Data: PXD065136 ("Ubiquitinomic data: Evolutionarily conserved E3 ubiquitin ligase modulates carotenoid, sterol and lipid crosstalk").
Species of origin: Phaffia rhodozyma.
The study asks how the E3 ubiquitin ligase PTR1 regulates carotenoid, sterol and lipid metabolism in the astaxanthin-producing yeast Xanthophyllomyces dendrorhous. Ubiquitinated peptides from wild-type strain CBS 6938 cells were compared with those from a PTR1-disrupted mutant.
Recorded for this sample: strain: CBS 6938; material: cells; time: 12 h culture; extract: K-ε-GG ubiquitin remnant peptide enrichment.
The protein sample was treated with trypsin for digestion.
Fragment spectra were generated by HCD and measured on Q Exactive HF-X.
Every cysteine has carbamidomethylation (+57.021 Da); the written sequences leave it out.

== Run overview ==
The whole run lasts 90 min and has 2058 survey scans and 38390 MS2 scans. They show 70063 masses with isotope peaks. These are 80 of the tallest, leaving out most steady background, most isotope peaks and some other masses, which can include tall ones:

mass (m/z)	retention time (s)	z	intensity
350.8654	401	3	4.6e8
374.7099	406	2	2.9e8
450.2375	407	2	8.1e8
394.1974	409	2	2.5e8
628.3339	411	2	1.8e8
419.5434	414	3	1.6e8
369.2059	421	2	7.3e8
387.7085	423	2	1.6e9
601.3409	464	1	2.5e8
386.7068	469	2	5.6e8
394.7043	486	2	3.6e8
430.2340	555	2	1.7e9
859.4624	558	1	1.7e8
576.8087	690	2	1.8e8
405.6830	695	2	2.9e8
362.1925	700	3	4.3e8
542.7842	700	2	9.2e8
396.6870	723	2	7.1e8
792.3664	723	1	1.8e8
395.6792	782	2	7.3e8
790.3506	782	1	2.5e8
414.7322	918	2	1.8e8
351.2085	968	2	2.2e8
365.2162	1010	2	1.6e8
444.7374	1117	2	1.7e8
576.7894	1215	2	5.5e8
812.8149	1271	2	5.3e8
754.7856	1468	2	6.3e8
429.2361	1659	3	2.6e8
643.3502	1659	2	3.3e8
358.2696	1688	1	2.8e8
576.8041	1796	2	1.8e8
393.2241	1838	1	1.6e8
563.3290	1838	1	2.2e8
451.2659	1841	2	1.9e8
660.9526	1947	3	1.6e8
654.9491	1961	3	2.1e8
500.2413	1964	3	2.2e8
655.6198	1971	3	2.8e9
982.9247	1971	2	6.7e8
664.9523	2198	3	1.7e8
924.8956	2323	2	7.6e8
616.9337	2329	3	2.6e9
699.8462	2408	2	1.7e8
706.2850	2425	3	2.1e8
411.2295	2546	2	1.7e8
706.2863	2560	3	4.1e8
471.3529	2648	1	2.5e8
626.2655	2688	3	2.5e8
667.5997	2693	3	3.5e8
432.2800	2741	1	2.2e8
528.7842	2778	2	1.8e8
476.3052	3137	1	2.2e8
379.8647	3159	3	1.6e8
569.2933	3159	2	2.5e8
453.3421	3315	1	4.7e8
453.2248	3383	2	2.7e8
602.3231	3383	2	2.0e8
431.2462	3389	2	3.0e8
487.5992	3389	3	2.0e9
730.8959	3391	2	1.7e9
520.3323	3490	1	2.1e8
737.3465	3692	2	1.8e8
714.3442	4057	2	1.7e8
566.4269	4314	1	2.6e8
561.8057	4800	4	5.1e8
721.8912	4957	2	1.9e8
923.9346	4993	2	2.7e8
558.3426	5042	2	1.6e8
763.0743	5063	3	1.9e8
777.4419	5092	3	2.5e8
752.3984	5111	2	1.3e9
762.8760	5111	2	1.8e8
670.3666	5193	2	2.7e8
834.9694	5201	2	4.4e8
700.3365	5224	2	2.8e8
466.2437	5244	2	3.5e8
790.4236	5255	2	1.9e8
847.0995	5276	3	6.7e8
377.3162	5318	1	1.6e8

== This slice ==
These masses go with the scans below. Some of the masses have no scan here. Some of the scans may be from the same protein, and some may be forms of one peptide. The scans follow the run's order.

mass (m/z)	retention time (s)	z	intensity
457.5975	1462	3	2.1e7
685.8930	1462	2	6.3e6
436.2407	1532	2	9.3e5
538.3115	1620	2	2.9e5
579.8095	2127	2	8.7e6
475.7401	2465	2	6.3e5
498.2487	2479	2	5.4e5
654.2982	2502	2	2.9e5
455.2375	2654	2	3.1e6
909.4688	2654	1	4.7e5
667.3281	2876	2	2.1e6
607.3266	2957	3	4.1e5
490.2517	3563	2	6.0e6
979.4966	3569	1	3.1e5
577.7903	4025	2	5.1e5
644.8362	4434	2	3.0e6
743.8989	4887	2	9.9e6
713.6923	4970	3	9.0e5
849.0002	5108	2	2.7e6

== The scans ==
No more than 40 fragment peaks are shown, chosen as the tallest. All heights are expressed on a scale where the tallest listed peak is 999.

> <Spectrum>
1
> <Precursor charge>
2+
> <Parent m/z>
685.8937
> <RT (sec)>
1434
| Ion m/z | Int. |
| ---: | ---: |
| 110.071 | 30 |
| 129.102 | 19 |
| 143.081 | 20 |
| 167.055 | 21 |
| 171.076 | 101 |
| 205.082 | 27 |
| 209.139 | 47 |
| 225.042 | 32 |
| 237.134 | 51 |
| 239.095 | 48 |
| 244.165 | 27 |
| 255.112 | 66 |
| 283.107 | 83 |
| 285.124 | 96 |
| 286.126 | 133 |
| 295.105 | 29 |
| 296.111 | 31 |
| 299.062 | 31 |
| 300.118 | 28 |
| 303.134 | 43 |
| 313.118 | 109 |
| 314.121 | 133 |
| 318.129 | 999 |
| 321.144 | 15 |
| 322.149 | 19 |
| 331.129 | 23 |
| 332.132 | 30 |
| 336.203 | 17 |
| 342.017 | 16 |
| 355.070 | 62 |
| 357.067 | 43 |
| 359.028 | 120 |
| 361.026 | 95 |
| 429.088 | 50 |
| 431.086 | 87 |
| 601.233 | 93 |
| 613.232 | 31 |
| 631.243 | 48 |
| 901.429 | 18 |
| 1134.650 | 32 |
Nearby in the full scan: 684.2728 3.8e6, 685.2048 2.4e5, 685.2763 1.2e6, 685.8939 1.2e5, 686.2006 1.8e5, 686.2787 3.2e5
Fragment annotation: y2 244.165, y10 1134.650, b2 237.134, b3 336.203, y1-H2O 129.102, a2 209.139, imm(H) 110.071
Proposed peptides:
* HVVLGTQTYKPK	90%

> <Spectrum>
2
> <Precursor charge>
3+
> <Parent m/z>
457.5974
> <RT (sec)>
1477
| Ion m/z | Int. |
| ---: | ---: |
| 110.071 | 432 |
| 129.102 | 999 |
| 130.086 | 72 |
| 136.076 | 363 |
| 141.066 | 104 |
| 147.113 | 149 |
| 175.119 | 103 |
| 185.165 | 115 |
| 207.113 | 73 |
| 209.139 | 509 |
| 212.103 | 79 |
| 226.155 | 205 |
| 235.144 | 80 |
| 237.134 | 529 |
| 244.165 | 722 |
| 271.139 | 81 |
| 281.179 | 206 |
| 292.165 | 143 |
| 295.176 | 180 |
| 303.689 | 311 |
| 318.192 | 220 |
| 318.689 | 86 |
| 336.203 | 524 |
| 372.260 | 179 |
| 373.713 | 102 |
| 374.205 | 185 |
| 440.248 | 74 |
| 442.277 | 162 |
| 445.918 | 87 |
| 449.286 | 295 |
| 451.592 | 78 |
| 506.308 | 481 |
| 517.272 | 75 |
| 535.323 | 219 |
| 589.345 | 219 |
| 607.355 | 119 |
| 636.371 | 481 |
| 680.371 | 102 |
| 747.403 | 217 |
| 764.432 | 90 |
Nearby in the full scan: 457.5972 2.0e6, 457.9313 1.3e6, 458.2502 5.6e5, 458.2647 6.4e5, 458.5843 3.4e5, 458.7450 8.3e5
Same neutral mass as scan 1, at another charge. The peaks in common include that scan's b2, b3 and y2.
Fragment annotation: y1 147.113, y2 244.165, y3 372.260, y4 535.323, y5 636.371, y5(2+) 318.689, y6 764.432, b2 237.134, b3 336.203, b4 449.286, b5 506.308, b6 607.355, y1-H2O 129.102, y1-NH3 130.086, y2-H2O 226.155, y6-NH3 747.403, y6-H2O(2+) 373.713, y6-NH3(2+) 374.205, b3-H2O 318.192, b6-H2O 589.345, b6-H2O(2+) 295.176, a2 209.139, precursor-H2O(3+) 451.592, internal-YK 292.165, imm(H) 110.071, imm(Y) 136.076
Proposed peptides:
* HVVLGTQTYKPK	99%

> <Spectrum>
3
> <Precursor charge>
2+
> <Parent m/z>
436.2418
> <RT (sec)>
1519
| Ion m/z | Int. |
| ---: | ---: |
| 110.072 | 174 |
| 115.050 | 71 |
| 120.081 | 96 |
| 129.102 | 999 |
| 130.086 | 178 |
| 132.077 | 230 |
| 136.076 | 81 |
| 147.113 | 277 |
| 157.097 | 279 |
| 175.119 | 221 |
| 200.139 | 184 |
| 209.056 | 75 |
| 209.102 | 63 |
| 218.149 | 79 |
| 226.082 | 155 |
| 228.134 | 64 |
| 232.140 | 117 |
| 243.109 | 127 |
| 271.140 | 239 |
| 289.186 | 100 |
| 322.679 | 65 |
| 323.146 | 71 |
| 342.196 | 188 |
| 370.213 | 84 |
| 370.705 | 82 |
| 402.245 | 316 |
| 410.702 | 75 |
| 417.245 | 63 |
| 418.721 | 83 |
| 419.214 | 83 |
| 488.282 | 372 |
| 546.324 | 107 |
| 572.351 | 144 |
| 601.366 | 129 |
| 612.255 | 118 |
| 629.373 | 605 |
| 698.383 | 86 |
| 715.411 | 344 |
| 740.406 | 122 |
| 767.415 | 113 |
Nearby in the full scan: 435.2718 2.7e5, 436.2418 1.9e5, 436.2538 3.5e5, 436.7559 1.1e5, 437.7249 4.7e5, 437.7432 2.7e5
Fragment annotation: y1 175.119, y2 232.140, y4 402.245, y6 572.351, y7 629.373, b2 243.109, y8-NH3 740.406, y8-NH3(2+) 370.705, b2-NH3 226.082, internal-GGL 228.134
Proposed peptides:
* NQGGLGIGR	99%
Likely co-fragmented peptide: GVNLAQAAK/2 at m/z 436.25, with y1 147.113, b2 157.097, y2 218.149, b3 271.140, y3 289.186, y4 417.245, y5 488.282, y6 601.366, y7 715.411

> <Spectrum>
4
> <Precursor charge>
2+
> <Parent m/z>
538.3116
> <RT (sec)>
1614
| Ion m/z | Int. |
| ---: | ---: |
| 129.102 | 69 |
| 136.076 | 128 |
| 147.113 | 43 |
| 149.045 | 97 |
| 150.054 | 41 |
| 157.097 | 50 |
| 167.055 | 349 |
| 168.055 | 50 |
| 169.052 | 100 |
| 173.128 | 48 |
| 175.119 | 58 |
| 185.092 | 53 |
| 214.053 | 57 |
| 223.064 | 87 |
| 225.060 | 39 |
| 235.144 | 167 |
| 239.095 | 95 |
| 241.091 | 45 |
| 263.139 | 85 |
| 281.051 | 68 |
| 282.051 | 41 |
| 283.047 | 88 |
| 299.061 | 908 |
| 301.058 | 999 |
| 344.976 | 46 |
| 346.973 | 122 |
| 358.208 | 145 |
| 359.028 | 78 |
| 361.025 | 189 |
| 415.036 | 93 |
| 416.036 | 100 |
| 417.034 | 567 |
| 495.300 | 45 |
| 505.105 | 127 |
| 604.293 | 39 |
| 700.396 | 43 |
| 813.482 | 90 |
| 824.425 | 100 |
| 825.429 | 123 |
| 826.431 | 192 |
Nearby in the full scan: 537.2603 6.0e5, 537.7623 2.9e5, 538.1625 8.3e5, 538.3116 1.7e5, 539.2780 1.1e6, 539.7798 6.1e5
Fragment annotation: y1 147.113, y3 358.208, y6 700.396, y7 813.482, b2 263.139, y1-H2O 129.102, a2 235.144, imm(Y) 136.076
Proposed peptides:
* YVLVKDPNK	90%

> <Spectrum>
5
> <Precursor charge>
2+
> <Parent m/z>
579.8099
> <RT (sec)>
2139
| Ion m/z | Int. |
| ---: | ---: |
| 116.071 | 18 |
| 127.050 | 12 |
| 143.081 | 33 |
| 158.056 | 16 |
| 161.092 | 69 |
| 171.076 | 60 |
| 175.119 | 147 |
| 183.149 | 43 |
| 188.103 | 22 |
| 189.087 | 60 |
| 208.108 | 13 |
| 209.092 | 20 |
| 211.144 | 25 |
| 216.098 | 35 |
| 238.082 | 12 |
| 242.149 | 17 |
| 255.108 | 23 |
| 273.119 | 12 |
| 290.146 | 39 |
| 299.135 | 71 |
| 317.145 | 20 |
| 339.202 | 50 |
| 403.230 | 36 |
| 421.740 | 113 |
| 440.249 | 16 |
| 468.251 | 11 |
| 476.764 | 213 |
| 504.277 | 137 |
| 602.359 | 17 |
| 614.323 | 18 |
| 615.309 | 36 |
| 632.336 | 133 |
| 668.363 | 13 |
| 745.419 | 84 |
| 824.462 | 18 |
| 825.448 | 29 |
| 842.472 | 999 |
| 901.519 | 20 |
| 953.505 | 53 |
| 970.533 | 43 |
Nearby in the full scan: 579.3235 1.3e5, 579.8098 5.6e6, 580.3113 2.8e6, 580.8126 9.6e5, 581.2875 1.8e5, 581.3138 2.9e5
Fragment annotation: y1 175.119, y2 290.146, y3 403.230, y4 504.277, y5 632.336, y6 745.419, y7 842.472, y7(2+) 421.740, y8 970.533, b2 189.087, b3 317.145, y2-NH3 273.119, y5-H2O 614.323, y5-NH3 615.309, y7-H2O 824.462, y7-NH3 825.448, y8-NH3 953.505, y8-H2O(2+) 476.764, b2-H2O 171.076, b3-H2O 299.135, a2 161.092, internal-PL-CO 183.149, internal-SQ-CO 188.103, internal-PL 211.144, internal-SQ 216.098, internal-LQ 242.149, internal-QPL 339.202, internal-PLQT 440.249, internal-PLQTID 668.363
Proposed peptides:
* TSQPLQTIDR	99%

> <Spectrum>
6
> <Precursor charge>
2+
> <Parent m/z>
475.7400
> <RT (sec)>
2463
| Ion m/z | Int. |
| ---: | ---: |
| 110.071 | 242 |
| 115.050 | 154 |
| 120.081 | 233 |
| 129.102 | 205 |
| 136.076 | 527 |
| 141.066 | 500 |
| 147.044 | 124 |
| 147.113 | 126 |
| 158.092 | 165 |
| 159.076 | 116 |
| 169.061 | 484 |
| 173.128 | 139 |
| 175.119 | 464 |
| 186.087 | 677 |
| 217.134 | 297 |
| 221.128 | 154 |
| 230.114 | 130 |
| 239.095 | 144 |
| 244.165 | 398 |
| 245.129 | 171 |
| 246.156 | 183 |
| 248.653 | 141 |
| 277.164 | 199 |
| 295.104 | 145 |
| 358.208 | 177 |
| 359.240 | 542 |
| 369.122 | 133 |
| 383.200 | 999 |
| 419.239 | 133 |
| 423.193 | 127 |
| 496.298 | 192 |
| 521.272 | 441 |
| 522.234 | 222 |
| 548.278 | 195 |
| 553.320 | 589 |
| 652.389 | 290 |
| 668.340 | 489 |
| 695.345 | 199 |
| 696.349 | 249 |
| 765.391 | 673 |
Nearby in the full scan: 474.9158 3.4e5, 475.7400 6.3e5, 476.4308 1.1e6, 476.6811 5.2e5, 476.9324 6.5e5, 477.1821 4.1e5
Fragment annotation: y1 147.113, y2 244.165, y3 358.208, y4 521.272, y5 668.340, y6 765.391, y6(2+) 383.200, b2 186.087, y1-H2O 129.102, b2-NH3 169.061, a2 158.092, internal-PF-CO 217.134, internal-PF 245.129, internal-NPFY 522.234, imm(F) 120.081, imm(Y) 136.076
Proposed peptides:
* ANPFYNPK	99%

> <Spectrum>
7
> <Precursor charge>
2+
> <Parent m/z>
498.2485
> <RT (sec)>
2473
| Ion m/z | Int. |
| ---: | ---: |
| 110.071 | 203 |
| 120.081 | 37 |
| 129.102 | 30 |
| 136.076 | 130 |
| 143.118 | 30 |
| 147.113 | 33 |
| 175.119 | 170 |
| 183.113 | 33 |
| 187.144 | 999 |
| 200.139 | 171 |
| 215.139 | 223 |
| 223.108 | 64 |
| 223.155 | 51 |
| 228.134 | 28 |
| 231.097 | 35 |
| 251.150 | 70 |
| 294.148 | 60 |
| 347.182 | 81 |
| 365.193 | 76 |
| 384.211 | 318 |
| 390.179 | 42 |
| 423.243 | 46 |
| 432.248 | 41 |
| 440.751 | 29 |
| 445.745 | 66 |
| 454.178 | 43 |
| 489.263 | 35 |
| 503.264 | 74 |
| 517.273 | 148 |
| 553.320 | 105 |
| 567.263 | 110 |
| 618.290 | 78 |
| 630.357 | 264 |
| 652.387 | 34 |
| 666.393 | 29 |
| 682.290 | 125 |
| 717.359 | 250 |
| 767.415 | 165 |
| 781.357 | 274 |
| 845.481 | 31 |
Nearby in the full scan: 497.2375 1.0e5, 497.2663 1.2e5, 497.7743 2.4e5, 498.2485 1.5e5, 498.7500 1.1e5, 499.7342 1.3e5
Fragment annotation: y1 147.113, y2 294.148, y3 454.178, y4 567.263, y5 682.290, y6 781.357, b2 215.139, y1-H2O 129.102, y3-CH4SO 390.179, y4-CH4SO 503.264, y5-CH4SO 618.290, y6-CH4SO 717.359, a2 187.144
Proposed peptides:
* TIVDLCM(+15.99)K	99%
Likely co-fragmented peptide: NLHLNLDR/2 at m/z 497.77, with y1 175.119, b2 228.134, b3 365.193, y4 517.273, y5 630.357, y6 767.415

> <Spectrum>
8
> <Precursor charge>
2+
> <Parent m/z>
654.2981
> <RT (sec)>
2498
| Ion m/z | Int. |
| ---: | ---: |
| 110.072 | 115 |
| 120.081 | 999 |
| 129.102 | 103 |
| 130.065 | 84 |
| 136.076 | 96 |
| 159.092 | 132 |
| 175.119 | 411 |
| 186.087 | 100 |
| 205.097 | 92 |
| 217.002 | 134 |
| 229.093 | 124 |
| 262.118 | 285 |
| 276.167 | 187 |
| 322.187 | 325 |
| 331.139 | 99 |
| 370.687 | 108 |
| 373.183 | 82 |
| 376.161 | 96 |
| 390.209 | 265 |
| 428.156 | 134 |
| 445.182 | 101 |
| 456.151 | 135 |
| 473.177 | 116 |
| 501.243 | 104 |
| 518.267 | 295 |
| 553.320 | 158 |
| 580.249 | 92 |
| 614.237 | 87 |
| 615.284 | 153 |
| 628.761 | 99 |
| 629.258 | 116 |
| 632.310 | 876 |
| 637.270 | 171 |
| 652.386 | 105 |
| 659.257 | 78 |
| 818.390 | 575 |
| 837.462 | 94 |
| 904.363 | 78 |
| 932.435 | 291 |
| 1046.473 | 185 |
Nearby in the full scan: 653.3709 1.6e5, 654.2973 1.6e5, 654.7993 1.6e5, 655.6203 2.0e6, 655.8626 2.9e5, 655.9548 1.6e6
Fragment annotation: y1 175.119, y2 276.167, y3 390.209, y4 518.267, y5 632.310, y6 818.390, y7 932.435, y8 1046.473, b3 262.118, b4 376.161, y3-NH3 373.183, y4-NH3 501.243, y5-NH3 615.284, b5-NH3 473.177, b6-NH3 659.257, internal-GF 205.097, internal-NN 229.093, imm(F) 120.081, imm(W) 159.092
Proposed peptides:
* GGFNNWNQNTR	99%

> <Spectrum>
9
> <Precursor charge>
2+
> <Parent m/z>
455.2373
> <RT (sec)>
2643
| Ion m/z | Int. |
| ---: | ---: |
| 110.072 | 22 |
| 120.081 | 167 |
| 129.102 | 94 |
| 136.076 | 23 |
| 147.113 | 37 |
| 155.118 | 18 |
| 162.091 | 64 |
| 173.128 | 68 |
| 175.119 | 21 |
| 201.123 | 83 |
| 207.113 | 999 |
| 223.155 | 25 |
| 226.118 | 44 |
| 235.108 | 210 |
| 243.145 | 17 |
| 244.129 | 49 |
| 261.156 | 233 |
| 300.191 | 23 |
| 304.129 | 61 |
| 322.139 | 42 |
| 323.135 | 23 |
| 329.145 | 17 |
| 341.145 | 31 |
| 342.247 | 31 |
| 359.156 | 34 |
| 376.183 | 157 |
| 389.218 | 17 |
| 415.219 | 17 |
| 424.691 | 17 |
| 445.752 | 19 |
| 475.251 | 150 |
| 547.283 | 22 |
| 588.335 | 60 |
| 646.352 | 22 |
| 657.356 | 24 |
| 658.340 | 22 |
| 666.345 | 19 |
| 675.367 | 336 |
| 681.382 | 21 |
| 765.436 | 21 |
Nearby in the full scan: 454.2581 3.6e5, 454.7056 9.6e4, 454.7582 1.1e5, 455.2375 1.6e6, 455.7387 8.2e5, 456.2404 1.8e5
Fragment annotation: y1 147.113, y2 261.156, y3 376.183, y4 475.251, y5 588.335, y6 675.367, b2 235.108, b3 322.139, y1-H2O 129.102, y2-H2O 243.145, y2-NH3 244.129, y3-NH3 359.156, y6-H2O 657.356, y6-NH3 658.340, b3-H2O 304.129, a2 207.113, internal-SL-CO 173.128, internal-SL 201.123, internal-SLV 300.191, internal-VDN 329.145, internal-SLVD 415.219, imm(F) 120.081
Proposed peptides:
* SFSLVDNK	99%

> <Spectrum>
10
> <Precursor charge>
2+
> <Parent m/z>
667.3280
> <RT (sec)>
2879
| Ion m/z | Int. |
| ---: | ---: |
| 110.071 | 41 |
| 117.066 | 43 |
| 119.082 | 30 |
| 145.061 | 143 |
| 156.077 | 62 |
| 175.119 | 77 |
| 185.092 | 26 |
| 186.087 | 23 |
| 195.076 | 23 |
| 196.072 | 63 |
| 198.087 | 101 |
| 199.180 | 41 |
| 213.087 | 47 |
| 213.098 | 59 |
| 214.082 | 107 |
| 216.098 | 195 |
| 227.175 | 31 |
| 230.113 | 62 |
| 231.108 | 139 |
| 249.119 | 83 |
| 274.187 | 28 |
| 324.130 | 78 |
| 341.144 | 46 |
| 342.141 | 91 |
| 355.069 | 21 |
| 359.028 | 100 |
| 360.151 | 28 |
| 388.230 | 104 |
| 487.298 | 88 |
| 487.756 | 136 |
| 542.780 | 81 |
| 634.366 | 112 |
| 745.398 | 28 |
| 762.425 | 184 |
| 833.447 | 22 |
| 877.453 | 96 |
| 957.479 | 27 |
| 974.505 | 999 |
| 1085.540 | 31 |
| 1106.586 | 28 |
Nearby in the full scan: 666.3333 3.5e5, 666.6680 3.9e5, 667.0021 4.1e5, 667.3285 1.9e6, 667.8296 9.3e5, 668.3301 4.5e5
Fragment annotation: y1 175.119, y2 274.187, y3 388.230, y4 487.298, y5 634.366, y6 762.425, y7 877.453, y8 974.505, y8(2+) 487.756, b2 145.061, b4 360.151, y6-NH3 745.398, y8-NH3 957.479, y9-NH3 1085.540, y9-H2O(2+) 542.780, b3-H2O 214.082, b4-H2O 342.141, a2 117.066, internal-PD-CO 185.092, internal-SQ-H2O 198.087, internal-PD 213.087, internal-SQ 216.098, internal-QPD 341.144
Proposed peptides:
* GSSQPDQFVNVR	99%

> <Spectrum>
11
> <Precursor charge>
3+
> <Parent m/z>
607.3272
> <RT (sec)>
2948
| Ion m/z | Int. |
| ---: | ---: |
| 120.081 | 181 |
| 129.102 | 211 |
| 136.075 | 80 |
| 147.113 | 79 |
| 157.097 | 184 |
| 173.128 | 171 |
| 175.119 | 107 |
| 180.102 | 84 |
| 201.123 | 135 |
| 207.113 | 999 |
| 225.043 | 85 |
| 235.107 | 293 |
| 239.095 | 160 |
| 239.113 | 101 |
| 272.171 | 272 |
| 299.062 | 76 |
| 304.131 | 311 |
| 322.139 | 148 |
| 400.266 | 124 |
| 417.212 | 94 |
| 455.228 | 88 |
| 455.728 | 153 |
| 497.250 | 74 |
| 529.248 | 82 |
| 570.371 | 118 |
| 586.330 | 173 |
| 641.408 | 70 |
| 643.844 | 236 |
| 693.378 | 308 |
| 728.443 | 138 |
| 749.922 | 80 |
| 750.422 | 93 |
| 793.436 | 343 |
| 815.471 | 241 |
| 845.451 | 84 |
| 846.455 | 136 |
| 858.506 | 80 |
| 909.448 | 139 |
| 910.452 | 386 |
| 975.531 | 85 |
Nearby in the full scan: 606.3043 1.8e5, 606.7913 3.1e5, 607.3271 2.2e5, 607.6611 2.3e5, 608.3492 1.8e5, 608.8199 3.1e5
Fragment annotation: y1 175.119, y2 272.171, y3 400.266, y5 570.371, y6 641.408, y7 728.443, y8 815.471, y10(2+) 586.330, y11(2+) 643.844, y12(2+) 693.378, y13(2+) 749.922, y14(2+) 793.436, b2 235.107, b3 322.139, b3-H2O 304.131, b4-H2O 417.212, a2 207.113, internal-SL-CO 173.128, internal-SL 201.123, imm(F) 120.081, y13(2+) 13C 750.422
Proposed peptides:
* SFSLVDNK(+114.04)SSAGLKPR	99%

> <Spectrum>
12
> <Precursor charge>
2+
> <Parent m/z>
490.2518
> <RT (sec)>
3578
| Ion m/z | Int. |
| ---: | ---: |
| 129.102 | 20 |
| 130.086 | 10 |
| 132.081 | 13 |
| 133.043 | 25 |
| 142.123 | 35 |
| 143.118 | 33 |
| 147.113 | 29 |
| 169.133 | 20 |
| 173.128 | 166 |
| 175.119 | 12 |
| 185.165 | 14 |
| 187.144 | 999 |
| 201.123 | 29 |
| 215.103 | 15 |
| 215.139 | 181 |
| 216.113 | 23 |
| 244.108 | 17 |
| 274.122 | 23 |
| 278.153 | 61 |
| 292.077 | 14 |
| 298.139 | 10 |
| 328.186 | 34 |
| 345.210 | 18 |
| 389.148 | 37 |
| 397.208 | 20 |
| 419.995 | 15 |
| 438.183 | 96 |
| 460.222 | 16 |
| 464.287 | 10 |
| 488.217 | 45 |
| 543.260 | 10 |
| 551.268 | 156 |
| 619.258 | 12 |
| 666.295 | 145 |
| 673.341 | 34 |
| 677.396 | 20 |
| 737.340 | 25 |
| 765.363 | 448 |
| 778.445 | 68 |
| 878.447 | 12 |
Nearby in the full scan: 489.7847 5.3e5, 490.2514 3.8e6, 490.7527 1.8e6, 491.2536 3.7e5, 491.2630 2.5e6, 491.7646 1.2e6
Compared with scan 7, this peptide measures about 15.99 Da lighter. Recurring here: that scan's b2 and y1. Moved by the same mass: that scan's y2 to 278.153, y3 to 438.183, y4 to 551.268, y5 to 666.295, y6 to 765.363.
Fragment annotation: y1 147.113, y2 278.153, y3 438.183, y4 551.268, y5 666.295, y6 765.363, y7 878.447, b2 215.139, y1-H2O 129.102, y1-NH3 130.086, a2 187.144, internal-VD 215.103, internal-LC 274.122, internal-CM 292.077, internal-IVD 328.186, internal-DLC 389.148, internal-VDLC 488.217, imm(C(cam)) 133.043
Proposed peptides:
* TIVDLCMK	99%

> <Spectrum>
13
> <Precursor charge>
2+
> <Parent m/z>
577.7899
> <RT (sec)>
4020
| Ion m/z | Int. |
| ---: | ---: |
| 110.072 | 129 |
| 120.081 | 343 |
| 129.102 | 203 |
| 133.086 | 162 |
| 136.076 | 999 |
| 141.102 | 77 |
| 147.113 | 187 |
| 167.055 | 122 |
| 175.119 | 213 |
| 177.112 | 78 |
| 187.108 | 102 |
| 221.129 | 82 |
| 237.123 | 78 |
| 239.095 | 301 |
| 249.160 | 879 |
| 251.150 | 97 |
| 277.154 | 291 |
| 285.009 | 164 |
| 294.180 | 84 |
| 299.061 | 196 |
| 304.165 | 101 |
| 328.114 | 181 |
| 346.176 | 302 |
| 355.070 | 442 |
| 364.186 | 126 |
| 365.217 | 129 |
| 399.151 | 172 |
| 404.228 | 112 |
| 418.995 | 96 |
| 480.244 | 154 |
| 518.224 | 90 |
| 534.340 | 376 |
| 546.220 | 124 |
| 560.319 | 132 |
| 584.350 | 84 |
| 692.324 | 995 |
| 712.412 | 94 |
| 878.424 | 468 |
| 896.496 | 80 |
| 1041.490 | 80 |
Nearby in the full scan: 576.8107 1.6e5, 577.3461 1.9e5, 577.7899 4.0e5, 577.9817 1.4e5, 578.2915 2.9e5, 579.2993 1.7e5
Fragment annotation: y1 147.113, y2 294.180, y3 365.217, y4 480.244, y6 692.324, y8 878.424, y9 1041.490, b2 277.154, b3 364.186, y1-H2O 129.102, b3-H2O 346.176, a2 249.160, internal-SV 187.108, internal-PDD 328.114, internal-PDDA 399.151, internal-PDDAF 546.220, imm(F) 120.081, imm(Y) 136.076
Proposed peptides:
* LYSVPDDAFK	99%

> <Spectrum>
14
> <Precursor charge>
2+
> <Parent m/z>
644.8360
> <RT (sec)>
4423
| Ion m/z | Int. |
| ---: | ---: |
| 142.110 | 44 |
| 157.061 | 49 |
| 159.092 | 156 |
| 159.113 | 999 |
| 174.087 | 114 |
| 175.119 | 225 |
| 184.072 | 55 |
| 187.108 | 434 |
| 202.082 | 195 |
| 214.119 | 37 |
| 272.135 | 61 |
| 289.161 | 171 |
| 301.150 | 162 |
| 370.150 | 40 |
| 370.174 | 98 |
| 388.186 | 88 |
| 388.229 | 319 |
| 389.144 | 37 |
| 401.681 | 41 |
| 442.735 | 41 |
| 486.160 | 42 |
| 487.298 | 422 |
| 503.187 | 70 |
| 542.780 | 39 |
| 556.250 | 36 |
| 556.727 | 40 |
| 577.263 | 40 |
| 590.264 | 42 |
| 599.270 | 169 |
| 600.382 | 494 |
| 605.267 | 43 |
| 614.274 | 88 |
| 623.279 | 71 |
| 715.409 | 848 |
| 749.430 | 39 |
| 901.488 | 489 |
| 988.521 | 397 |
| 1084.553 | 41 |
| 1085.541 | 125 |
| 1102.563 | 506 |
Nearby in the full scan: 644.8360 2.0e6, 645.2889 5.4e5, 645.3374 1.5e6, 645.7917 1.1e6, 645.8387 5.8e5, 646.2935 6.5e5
Fragment annotation: y1 175.119, y2 289.161, y3 388.229, y4 487.298, y5 600.382, y6 715.409, y7 901.488, y8 988.521, y9 1102.563, b2 187.108, b3 301.150, b4 388.186, y2-NH3 272.135, y7-NH3(2+) 442.735, y9-H2O 1084.553, y9-NH3 1085.541, y9-H2O(2+) 542.780, b4-H2O 370.174, b5-H2O 556.250, a2 159.113, internal-NS-CO 174.087, internal-NS-H2O 184.072, internal-NS 202.082, internal-VN 214.119, internal-SWD 389.144, internal-NSWD 503.187, imm(W) 159.092
Proposed peptides:
* SVNSWDIVVNR	99%

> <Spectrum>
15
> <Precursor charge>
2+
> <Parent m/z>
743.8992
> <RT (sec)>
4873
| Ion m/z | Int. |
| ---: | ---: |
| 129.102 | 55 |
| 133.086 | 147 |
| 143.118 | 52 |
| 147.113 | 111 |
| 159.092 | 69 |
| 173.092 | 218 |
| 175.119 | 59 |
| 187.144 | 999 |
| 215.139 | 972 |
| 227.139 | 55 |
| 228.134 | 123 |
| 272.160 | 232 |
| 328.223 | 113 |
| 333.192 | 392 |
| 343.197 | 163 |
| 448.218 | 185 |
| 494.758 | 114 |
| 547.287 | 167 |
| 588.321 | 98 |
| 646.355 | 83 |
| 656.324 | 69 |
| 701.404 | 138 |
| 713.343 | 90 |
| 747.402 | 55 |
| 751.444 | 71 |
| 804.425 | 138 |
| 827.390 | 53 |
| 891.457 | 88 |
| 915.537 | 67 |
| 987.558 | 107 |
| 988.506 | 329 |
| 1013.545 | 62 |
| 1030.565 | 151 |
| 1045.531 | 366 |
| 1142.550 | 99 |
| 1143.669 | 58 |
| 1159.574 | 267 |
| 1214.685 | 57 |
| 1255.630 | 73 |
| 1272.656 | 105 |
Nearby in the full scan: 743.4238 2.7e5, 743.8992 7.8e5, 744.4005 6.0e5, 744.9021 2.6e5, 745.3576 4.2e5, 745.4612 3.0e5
Fragment annotation: y1 147.113, y2 333.192, y3 448.218, y4 547.287, y5 646.355, y6 747.402, y7 804.425, y8 891.457, y9 988.506, y9(2+) 494.758, y10 1045.531, y11 1159.574, y12 1272.656, b2 215.139, b3 328.223, y1-H2O 129.102, y11-NH3 1142.550, y12-NH3 1255.630, a2 187.144, internal-LN 228.134, imm(W) 159.092
Proposed peptides:
* TLLNGPSGTVVDWK	99%

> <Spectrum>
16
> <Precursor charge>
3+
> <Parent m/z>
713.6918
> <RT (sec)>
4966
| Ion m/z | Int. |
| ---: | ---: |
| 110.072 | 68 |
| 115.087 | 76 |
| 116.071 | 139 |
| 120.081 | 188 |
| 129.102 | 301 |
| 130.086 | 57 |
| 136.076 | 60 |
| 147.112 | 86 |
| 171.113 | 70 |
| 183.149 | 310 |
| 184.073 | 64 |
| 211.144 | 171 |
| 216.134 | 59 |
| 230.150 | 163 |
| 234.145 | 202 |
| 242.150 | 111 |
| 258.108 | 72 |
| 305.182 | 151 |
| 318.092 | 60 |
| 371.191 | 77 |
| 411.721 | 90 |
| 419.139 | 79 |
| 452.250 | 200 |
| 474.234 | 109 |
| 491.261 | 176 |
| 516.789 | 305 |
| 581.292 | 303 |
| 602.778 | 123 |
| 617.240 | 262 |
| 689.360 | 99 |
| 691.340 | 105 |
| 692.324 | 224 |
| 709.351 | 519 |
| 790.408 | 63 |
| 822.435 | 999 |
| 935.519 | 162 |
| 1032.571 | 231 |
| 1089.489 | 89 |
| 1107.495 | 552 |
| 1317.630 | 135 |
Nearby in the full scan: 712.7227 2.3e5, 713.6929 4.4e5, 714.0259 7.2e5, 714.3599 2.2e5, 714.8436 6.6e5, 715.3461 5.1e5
Fragment annotation: y1 147.112, y2 234.145, y3 305.182, y4 452.250, y5 581.292, y6 709.351, y7 822.435, y7(2+) 411.721, y8 935.519, y9 1032.571, y9(2+) 516.789, b2 230.150, b4 491.261, b6 689.360, b7 790.408, b10 1107.495, b11(2+) 602.778, b12 1317.630, y1-H2O 129.102, y1-NH3 130.086, y2-H2O 216.134, y6-H2O 691.340, y6-NH3 692.324, b4-NH3 474.234, b10-H2O 1089.489, internal-PI-CO 183.149, internal-PI 211.144, internal-IQ 242.150, internal-QE 258.108, internal-SDD 318.092, internal-IQE 371.191, internal-TSDD 419.139, internal-PTTSDD 617.240, imm(F) 120.081
Proposed peptides:
* TKFNPTTSDDPIIQEFASK	99%

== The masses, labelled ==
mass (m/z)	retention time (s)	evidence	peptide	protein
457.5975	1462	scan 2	HVVLGTQTYKPK	Eukaryotic translation initiation factor 3 subunit D (A0A0F7SMQ5)
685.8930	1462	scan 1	HVVLGTQTYKPK	Eukaryotic translation initiation factor 3 subunit D (A0A0F7SMQ5)
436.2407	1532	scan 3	NQGGLGIGR	Eukaryotic translation initiation factor 3 subunit D (A0A0F7SMQ5)
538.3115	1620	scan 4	YVLVKDPNK	Eukaryotic translation initiation factor 3 subunit D (A0A0F7SMQ5)
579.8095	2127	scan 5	TSQPLQTIDR	Eukaryotic translation initiation factor 3 subunit D (A0A0F7SMQ5)
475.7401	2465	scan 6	ANPFYNPK	Eukaryotic translation initiation factor 3 subunit D (A0A0F7SMQ5)
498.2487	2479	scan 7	TIVDLCM(+15.99)K	Eukaryotic translation initiation factor 3 subunit D (A0A0F7SMQ5)
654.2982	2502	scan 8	GGFNNWNQNTR	Eukaryotic translation initiation factor 3 subunit D (A0A0F7SMQ5)
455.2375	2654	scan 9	SFSLVDNK	Eukaryotic translation initiation factor 3 subunit D (A0A0F7SMQ5)
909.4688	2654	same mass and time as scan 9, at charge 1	SFSLVDNK	Eukaryotic translation initiation factor 3 subunit D (A0A0F7SMQ5)
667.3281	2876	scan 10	GSSQPDQFVNVR	Eukaryotic translation initiation factor 3 subunit D (A0A0F7SMQ5)
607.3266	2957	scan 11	SFSLVDNK(+114.04)SSAGLKPR	Eukaryotic translation initiation factor 3 subunit D (A0A0F7SMQ5)
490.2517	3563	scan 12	TIVDLCMK	Eukaryotic translation initiation factor 3 subunit D (A0A0F7SMQ5)
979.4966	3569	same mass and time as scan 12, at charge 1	TIVDLCMK	Eukaryotic translation initiation factor 3 subunit D (A0A0F7SMQ5)
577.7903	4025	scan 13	LYSVPDDAFK	Eukaryotic translation initiation factor 3 subunit D (A0A0F7SMQ5)
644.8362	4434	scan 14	SVNSWDIVVNR	Eukaryotic translation initiation factor 3 subunit D (A0A0F7SMQ5)
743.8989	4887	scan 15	TLLNGPSGTVVDWK	Eukaryotic translation initiation factor 3 subunit D (A0A0F7SMQ5)
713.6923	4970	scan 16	TKFNPTTSDDPIIQEFASK	Eukaryotic translation initiation factor 3 subunit D (A0A0F7SMQ5)
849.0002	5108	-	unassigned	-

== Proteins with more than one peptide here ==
- Scans 1, 2, 3, 4, 5, 6, 7, 8, 9, 10, 11, 12, 13, 14, 15 and 16: 14 peptides of Eukaryotic translation initiation factor 3 subunit D (A0A0F7SMQ5, Phaffia rhodozyma). These scans cover residues 97-121, 160-170, 226-254, 275-285, 363-370, 414-439, 492-503, 522-529, 535-543 and 548-557 of its 574 residues.